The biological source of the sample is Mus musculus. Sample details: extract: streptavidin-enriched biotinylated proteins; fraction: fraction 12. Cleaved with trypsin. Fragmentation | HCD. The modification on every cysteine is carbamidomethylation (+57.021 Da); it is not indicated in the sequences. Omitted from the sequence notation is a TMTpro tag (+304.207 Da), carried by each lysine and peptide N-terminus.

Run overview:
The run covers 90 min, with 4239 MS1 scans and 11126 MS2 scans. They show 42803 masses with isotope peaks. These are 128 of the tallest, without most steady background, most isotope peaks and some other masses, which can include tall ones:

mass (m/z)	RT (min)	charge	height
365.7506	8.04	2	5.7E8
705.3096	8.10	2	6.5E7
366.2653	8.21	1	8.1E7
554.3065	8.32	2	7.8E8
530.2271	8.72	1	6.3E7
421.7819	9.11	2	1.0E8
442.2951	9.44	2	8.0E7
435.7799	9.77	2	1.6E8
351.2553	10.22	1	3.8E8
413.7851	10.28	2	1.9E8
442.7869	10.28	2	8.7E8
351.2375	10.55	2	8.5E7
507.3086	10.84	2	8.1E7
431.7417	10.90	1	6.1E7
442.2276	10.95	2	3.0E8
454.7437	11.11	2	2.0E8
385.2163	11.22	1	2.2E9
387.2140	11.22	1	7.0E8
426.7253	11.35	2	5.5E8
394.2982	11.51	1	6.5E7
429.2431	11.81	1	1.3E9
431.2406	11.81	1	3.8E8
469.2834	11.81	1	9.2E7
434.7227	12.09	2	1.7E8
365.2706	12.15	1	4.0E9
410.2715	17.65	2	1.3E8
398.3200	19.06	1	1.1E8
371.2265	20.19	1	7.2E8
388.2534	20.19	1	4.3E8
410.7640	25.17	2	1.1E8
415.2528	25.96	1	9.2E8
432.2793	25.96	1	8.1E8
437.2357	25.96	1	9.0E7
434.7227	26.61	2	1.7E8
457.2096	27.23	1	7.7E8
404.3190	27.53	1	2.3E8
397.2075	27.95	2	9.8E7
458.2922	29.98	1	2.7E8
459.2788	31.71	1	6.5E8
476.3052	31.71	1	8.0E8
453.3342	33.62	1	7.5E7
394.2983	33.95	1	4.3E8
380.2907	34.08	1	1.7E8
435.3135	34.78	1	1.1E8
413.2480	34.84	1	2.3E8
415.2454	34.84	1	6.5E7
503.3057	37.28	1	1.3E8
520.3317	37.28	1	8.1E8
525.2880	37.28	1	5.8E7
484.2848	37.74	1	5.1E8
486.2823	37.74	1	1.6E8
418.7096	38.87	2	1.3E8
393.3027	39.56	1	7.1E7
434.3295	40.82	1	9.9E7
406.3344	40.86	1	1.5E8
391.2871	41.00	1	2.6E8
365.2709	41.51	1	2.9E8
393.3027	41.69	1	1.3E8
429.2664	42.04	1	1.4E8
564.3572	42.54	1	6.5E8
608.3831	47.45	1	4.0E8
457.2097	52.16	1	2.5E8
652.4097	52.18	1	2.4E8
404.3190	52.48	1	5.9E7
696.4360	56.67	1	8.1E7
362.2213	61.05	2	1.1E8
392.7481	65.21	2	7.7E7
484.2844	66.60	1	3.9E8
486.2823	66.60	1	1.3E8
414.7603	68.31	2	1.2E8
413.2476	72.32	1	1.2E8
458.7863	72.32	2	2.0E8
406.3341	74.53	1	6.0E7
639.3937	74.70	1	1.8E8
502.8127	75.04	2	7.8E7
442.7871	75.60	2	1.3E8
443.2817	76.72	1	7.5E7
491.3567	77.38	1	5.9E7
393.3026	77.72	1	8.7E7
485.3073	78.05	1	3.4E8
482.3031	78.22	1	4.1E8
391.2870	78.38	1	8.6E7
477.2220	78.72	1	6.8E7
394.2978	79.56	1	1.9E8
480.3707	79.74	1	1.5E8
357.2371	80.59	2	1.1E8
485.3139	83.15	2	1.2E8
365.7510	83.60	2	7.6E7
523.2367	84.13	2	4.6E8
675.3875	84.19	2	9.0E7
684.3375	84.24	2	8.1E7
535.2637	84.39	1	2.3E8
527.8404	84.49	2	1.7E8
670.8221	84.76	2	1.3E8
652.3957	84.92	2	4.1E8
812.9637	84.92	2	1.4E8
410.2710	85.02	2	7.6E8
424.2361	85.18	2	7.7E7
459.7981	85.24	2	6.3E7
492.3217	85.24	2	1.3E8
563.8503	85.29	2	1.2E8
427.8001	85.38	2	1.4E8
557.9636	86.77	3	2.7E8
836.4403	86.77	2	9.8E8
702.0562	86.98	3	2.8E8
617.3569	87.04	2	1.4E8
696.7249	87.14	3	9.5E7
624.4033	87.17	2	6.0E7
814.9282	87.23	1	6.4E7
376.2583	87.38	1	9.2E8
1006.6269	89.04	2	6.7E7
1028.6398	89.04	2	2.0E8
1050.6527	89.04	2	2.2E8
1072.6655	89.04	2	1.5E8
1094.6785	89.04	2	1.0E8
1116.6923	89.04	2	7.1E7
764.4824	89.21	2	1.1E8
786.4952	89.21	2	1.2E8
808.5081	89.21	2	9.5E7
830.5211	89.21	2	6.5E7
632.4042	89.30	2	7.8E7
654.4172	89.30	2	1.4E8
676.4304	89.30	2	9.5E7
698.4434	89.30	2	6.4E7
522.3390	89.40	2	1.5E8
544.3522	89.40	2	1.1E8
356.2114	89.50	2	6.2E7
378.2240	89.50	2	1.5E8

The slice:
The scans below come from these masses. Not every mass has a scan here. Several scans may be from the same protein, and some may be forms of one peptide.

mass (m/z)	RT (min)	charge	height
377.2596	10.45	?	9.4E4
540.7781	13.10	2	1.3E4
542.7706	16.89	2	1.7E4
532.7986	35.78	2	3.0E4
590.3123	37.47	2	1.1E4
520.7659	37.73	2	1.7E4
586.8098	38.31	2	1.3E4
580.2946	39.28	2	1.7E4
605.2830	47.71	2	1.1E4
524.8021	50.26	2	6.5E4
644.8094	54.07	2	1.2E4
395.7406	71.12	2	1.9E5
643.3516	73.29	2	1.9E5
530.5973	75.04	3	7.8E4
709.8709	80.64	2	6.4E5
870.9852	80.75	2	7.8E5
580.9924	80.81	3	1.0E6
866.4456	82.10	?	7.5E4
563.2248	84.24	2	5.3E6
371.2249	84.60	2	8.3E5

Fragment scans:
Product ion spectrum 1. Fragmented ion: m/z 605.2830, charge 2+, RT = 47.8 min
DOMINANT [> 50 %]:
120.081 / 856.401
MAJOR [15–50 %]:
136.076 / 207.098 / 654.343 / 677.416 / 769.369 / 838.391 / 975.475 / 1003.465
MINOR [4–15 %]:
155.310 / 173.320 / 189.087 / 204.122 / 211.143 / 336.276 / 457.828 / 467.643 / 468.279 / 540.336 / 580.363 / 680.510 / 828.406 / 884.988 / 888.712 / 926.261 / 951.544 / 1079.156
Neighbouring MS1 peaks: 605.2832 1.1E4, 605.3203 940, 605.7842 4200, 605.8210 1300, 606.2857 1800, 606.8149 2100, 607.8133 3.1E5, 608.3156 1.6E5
Matched peaks: 120.081 F immonium | 136.076 Y immonium | 189.087 y2-H2O | 207.098 y2 | 468.279 b1 | 654.343 b3 | 769.369 b4 | 828.406 a5 | 838.391 b5-H2O | 856.401 b5 | 975.475 a6 | 1003.465 b6
Suggested sequence: YADDSFTS
Confidence: very high, 99%
Could also be: none close
Protein: Ras-related protein Rab-3C (Rab3c, P62823)

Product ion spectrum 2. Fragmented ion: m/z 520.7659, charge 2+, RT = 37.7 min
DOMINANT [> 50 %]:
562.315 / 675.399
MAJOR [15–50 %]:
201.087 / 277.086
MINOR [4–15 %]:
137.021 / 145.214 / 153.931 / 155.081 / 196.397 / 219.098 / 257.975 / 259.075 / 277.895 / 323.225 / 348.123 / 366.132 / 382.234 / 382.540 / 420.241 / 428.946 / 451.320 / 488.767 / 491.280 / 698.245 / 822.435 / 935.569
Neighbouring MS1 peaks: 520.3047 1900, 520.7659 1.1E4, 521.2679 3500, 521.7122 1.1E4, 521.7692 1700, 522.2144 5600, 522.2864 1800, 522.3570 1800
Matched peaks: 201.087 y2-H2O | 219.098 y2 | 259.075 internal-M(ox)E-H2O | 277.086 internal-M(ox)E | 348.123 y3-H2O | 366.132 y3 | 420.241 b1 | 488.767 prec-CH4SO++ | 491.280 b2 | 562.315 b3 | 675.399 b4 | 822.435 b5
Suggested sequence: DAALM(ox)EA
Confidence: very high, 99%
Could also be: none close
Protein: Mitochondrial disaggregase (Clpb, Q60649)

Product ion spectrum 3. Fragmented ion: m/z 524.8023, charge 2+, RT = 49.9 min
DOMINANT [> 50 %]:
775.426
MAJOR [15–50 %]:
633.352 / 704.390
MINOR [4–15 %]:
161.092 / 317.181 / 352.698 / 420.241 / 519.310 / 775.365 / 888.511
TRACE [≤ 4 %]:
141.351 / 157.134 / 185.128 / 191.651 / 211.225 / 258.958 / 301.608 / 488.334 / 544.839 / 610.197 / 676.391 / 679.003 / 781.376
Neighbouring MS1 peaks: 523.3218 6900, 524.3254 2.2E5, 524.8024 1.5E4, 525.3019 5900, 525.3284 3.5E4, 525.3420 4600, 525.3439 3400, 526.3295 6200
Matched peaks: 157.134 internal-AI-CO | 161.092 y2 | 185.128 internal-AI | 420.241 b1 | 519.310 b2 | 633.352 b3 | 676.391 a4 | 704.390 b4 | 775.426 b5 | 888.511 b6
Suggested sequence: DVNAAIAA
Confidence: very high, 99%
Could also be: none close
Protein: Tubulin alpha-4A chain (Tuba4a, P68368)

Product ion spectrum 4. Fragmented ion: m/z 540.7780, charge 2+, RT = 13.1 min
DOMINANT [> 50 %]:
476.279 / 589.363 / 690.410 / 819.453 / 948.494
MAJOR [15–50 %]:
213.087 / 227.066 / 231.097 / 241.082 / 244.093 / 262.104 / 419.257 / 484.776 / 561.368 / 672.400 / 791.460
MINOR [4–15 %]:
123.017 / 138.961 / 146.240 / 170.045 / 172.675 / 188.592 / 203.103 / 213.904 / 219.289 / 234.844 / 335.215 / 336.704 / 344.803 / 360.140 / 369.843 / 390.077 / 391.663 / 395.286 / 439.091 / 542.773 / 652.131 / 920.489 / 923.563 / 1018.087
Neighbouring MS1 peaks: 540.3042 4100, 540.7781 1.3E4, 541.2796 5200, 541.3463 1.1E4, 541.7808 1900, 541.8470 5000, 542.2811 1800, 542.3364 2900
Matched peaks: 203.103 internal-TE-CO | 213.087 internal-TE-H2O | 231.097 internal-TE | 244.093 y2-H2O | 262.104 y2 | 360.140 internal-TEE | 419.257 b1 | 476.279 b2 | 561.368 a3 | 589.363 b3 | 672.400 b4-H2O | 690.410 b4 | 791.460 a5 | 819.453 b5 | 948.494 b6
Suggested sequence: NGITEEN
Confidence: very high, 98%
Could also be: none close
Protein: Syntaxin-binding protein 1 (Stxbp1, O08599)

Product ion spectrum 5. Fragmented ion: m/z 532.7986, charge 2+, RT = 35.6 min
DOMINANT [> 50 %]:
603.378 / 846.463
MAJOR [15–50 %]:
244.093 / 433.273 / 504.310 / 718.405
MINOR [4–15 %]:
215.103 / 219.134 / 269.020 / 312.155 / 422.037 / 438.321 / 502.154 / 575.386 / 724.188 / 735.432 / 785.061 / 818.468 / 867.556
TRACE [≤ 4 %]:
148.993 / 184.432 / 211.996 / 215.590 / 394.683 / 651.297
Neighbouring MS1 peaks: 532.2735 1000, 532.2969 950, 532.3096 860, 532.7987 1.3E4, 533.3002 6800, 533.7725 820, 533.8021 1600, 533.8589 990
Matched peaks: 215.103 internal-VD | 219.134 y2 | 244.093 internal-DQ | 433.273 b1 | 504.310 b2 | 575.386 a3 | 603.378 b3 | 718.405 b4 | 818.468 a5 | 846.463 b5
Suggested sequence: QAVDQIS
Confidence: high, 95%
Could also be: none close
Protein: Glycogen phosphorylase, brain form (Pygb, Q8CI94)

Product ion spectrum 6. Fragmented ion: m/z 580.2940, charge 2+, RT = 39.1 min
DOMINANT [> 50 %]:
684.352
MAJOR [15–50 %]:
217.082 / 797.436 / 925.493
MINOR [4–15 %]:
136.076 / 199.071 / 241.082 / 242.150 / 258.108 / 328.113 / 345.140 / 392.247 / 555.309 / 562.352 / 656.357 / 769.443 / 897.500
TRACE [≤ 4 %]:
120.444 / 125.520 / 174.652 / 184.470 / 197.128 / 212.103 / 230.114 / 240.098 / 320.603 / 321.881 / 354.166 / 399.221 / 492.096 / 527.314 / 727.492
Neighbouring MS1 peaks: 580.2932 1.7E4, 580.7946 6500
Matched peaks: 136.076 Y immonium | 217.082 y2-H2O | 230.114 internal-QE-CO | 240.098 internal-QE-H2O | 242.150 internal-LQ | 258.108 internal-QE | 345.140 y3-H2O | 392.247 b1 | 527.314 a2 | 555.309 b2 | 656.357 a3 | 684.352 b3 | 769.443 a4 | 797.436 b4 | 897.500 a5 | 925.493 b5
Suggested sequence: SYELQES
Confidence: high, 95%
Could also be: none close
Protein: Septin-11 (Septin11, Q8C1B7)

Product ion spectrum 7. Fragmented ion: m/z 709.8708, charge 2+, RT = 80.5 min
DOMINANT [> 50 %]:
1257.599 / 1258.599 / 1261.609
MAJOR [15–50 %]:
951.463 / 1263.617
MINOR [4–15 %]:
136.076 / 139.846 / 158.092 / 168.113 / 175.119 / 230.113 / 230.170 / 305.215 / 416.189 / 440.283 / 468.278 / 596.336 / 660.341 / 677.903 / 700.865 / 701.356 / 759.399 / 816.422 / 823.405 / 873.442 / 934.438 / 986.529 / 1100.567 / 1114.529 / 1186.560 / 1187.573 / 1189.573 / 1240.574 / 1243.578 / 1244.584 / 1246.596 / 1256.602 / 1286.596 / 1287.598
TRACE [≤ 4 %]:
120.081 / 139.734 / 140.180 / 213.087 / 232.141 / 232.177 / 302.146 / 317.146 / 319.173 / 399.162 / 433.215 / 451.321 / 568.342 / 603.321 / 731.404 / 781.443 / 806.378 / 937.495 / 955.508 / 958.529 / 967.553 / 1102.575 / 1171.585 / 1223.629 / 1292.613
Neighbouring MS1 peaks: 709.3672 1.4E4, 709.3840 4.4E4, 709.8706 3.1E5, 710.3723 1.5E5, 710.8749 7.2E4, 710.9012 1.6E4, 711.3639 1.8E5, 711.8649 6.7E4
Matched peaks: 136.076 Y immonium | 158.092 y1-NH3 | 175.119 y1 | 232.141 y2 | 302.146 y3-NH3 | 305.215 intact tag | 319.173 y3 | 416.189 y4-NH3 | 433.215 y4 | 440.283 a1 | 468.278 b1 | 568.342 a2 | 596.336 b2 | 603.321 y6 | 660.341 y7 | 700.865 prec-H2O++ | 701.356 prec-NH3++ | 731.404 a3 | 759.399 b3 | 806.378 y8-NH3 | 816.422 b4 | 823.405 y8 | 873.442 b5 | 934.438 y9-NH3 | 951.463 y9 | 958.529 a6 | 986.529 b6 | 1100.567 b7
Suggested sequence: YQYGGLNSGR
Confidence: very high, 99%
Could also be: none close
Protein: Serine/threonine-protein phosphatase PP1-beta catalytic subunit (Ppp1cb, P62141)

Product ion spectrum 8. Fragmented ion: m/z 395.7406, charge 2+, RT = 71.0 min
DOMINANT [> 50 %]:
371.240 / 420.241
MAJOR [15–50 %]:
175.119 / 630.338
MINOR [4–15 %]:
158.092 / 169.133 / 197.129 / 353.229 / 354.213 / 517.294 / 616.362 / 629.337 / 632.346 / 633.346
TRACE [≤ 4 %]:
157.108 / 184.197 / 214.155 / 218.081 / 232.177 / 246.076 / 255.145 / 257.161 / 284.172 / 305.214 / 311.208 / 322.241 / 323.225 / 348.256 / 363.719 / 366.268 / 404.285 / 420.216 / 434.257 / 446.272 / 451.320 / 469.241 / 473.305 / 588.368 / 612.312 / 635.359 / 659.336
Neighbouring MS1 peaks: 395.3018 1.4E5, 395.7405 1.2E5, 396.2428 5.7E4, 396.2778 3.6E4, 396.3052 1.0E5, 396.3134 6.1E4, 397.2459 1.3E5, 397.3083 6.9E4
Matched peaks: none made
Suggested sequence: unassigned

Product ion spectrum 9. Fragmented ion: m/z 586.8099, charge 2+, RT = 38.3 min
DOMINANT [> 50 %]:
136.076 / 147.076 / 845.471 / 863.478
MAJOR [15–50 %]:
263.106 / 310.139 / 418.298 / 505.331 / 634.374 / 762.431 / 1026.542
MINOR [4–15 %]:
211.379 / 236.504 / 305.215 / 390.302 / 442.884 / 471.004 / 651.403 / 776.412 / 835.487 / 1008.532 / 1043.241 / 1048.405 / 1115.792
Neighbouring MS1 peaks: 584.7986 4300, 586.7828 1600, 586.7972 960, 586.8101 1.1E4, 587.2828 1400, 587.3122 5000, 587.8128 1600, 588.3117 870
Matched peaks: 136.076 Y immonium | 147.076 y1 | 305.215 intact tag | 310.139 y2 | 390.302 a1 | 418.298 b1 | 505.331 b2 | 634.374 b3 | 762.431 b4 | 835.487 a5 | 845.471 b5-H2O | 863.478 b5 | 1008.532 b6-H2O | 1026.542 b6
Suggested sequence: ISEQTYQ
Confidence: very high, 99%
Could also be: none close
Protein: Syntaxin-binding protein 1 (Stxbp1, O08599)

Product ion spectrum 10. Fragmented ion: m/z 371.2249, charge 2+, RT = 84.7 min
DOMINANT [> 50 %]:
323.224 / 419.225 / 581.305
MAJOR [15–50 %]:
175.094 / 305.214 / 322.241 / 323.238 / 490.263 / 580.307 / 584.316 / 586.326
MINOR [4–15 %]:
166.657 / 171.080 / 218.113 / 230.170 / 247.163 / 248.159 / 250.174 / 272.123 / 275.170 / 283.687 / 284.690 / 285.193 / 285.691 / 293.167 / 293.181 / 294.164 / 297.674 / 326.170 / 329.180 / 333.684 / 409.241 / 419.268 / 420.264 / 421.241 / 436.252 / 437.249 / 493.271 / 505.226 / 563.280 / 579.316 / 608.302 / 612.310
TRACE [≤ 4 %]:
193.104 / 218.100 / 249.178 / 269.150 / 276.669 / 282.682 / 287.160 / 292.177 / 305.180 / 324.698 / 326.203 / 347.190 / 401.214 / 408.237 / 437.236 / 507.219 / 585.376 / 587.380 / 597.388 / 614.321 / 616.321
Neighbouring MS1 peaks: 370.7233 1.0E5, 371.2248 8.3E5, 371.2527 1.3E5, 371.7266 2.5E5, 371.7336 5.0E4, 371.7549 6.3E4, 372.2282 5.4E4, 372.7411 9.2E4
Matched peaks: none made
Suggested sequence: unassigned

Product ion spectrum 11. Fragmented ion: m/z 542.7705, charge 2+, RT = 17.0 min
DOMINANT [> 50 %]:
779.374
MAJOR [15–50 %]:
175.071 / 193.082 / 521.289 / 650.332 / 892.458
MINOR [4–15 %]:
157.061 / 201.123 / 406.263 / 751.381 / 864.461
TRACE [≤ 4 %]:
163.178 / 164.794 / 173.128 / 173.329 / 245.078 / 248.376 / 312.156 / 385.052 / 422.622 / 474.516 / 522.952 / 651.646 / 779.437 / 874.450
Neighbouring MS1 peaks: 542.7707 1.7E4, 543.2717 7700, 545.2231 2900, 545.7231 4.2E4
Matched peaks: 173.128 internal-IS-CO | 175.071 y2-H2O | 193.082 y2 | 201.123 internal-IS | 245.078 internal-DE | 406.263 b1 | 521.289 b2 | 650.332 b3 | 751.381 a4 | 779.374 b4 | 864.461 a5 | 874.450 b5-H2O | 892.458 b5
Suggested sequence: TDEEISS
Confidence: high, 90%
Could also be: none close
Protein: Syntaxin-binding protein 1 (Stxbp1, O08599)

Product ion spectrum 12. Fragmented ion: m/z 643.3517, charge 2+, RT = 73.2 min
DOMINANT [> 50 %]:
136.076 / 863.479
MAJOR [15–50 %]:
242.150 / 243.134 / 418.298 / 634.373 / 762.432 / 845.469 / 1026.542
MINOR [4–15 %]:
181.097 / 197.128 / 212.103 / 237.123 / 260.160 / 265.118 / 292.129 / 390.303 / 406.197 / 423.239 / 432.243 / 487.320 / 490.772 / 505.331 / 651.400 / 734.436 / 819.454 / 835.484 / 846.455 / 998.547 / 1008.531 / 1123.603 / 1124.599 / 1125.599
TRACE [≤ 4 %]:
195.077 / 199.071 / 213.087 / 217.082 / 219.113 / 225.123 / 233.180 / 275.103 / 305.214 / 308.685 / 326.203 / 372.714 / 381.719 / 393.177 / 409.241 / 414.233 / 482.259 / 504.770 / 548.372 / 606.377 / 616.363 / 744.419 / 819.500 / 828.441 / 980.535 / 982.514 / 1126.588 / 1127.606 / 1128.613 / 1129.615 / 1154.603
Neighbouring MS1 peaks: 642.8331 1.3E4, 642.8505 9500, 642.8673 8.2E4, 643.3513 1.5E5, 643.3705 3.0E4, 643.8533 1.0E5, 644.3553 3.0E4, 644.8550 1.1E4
Relative to scan 9, the neutral mass is about 113.08 Da heavier. Shared peaks include scan 9's b1, b2, b3, b4, b5 and b6. Shifted by that mass: scan 9's y1 to 260.160 (y2 here).
Matched peaks: 136.076 Y immonium | 199.071 internal-SE-H2O | 217.082 internal-SE | 237.123 internal-TY-CO | 242.150 y2-H2O | 243.134 y2-NH3 | 260.160 y2 | 265.118 internal-TY | 292.129 internal-YQ | 305.214 intact tag | 390.303 a1 | 393.177 internal-QTY | 406.197 y3-NH3 | 418.298 b1 | 487.320 b2-H2O | 505.331 b2 | 606.377 a3 | 616.363 b3-H2O | 634.373 b3 | 734.436 a4 | 744.419 b4-H2O | 762.432 b4 | 835.484 a5 | 845.469 b5-H2O | 846.455 b5-NH3 | 863.479 b5 | 998.547 a6 | 1008.531 b6-H2O | 1026.542 b6 | 1154.603 b7
Suggested sequence: ISEQTYQL
Confidence: very high, 99%
Could also be: none close
Protein: Syntaxin-binding protein 1 (Stxbp1, O08599)

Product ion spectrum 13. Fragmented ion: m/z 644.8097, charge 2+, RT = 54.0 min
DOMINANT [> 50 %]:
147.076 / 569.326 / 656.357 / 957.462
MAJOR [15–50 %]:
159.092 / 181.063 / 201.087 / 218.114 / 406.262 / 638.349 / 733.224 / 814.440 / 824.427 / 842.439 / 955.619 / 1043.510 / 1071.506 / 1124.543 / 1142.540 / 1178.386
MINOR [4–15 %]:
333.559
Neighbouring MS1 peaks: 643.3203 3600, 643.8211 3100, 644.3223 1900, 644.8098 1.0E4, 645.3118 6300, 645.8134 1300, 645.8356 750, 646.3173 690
Matched peaks: 147.076 y1 | 159.092 W immonium | 201.087 y2-NH3 | 218.114 y2 | 406.262 b1 | 569.326 b2 | 638.349 b3-H2O | 656.357 b3 | 814.440 a4 | 824.427 b4-H2O | 842.439 b4 | 957.462 b5 | 1043.510 a6 | 1071.506 b6 | 1124.543 b7-H2O | 1142.540 b7
Suggested sequence: TYSWDNAQ
Confidence: very high, 99%
Could also be: none close
Protein: Ras-related protein Rab-3C (Rab3c, P62823) (or a close relative)

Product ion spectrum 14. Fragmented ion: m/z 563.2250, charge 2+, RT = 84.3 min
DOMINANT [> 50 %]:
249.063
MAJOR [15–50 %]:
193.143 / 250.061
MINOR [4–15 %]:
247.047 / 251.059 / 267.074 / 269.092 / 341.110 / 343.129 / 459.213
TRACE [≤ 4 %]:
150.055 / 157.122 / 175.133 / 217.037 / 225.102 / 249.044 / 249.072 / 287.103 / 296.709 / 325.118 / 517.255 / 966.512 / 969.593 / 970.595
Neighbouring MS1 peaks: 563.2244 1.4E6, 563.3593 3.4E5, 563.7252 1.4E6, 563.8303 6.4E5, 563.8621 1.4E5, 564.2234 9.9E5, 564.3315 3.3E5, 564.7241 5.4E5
Matched peaks: none made
Suggested sequence: none found

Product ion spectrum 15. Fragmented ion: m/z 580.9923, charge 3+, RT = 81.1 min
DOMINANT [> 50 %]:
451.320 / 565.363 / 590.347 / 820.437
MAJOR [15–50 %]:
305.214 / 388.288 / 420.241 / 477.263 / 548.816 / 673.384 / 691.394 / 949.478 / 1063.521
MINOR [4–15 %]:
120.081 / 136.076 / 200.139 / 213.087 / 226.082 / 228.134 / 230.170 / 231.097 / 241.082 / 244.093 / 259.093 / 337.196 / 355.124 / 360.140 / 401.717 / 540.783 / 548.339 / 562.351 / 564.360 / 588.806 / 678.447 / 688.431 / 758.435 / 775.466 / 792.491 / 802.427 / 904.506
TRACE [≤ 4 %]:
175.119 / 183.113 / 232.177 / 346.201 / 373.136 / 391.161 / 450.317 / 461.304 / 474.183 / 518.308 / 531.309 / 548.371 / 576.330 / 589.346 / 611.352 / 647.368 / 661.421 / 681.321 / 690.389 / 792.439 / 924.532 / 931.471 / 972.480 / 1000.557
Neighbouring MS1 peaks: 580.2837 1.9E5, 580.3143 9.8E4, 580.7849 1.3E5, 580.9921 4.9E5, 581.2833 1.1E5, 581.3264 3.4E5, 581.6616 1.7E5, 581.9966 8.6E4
Matched peaks: 200.139 internal-NL-CO | 213.087 internal-TE-H2O | 226.082 internal-EN-H2O | 228.134 internal-NL | 231.097 internal-TE | 241.082 internal-EE-H2O | 244.093 internal-EN | 259.093 internal-EE | 305.214 intact tag | 355.124 internal-EEN-H2O | 360.140 internal-TEE | 373.136 internal-EEN | 420.241 b1 | 451.320 y1 | 474.183 internal-TEEN | 477.263 b2 | 548.339 y2-NH3 | 562.351 a3 | 565.363 y2 | 590.347 b3 | 661.421 y3-NH3 | 673.384 b4-H2O | 678.447 y3 | 691.394 b4 | 775.466 y4-NH3 | 792.439 a5 | 792.491 y4 | 802.427 b5-H2O | 820.437 b5 | 904.506 y5-NH3 | 931.471 b6-H2O | 949.478 b6 | 1063.521 b7
Suggested sequence: N(deam)GITEENLNK
Confidence: very high, 99%
Could also be: none close
Protein: Syntaxin-binding protein 1 (Stxbp1, O08599)

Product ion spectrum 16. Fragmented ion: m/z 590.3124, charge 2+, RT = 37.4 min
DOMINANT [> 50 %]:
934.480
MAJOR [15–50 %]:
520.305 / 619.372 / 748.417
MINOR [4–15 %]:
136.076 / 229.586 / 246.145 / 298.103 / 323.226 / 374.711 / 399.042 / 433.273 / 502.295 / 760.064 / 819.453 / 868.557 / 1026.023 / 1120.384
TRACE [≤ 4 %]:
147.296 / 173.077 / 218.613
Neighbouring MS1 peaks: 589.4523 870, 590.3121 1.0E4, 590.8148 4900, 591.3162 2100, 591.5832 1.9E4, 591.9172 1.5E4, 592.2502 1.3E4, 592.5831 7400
Matched peaks: 246.145 y2 | 433.273 b1 | 502.295 b2-H2O | 520.305 b2 | 619.372 b3 | 748.417 b4 | 819.453 b5 | 934.480 b6
Suggested sequence: QSVEADIN
Confidence: very high, 99%
Could also be: none close
Protein: Keratin, type I cytoskeletal 10 (KRT10, P13645, Homo sapiens) (or a close relative), a common contaminant

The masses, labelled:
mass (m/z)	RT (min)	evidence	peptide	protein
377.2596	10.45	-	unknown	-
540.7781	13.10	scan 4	NGITEEN	Stxbp1
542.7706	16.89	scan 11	TDEEISS	Stxbp1
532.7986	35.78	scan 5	QAVDQIS	Pygb
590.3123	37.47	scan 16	QSVEADIN	KRT10 of Homo sapiens (or a close relative), a contaminant
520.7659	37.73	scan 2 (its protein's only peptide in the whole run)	DAALM(ox)EA	Clpb (rests on one peptide)
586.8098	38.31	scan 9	ISEQTYQ	Stxbp1
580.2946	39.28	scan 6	SYELQES	Septin11
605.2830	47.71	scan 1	YADDSFTS	Rab3c
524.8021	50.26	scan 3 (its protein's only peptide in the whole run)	DVNAAIAA	Tuba4a (rests on one peptide)
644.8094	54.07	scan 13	TYSWDNAQ	Rab3c (or a close relative)
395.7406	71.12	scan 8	unknown	-
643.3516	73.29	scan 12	ISEQTYQL	Stxbp1
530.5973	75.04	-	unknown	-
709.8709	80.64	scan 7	YQYGGLNSGR	Ppp1cb
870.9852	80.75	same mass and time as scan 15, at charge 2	N(deam)GITEENLNK	Stxbp1
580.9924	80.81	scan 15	N(deam)GITEENLNK	Stxbp1
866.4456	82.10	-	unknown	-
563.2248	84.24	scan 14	unknown	-
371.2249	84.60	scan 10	unknown	-

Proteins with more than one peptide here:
- Scans 1 and 13: 2 peptides of Ras-related protein Rab-3C (Rab3c, P62823). These scans cover residues 50-57 and 130-137 of its 227 residues. 1 of the peptides could also come from a close relative.
- Scans 4, 9, 11, 12 and 15: 5 peptides of Syntaxin-binding protein 1 (Stxbp1, O08599). These scans cover residues 416-425, 468-475 and 588-594 of its 594 residues.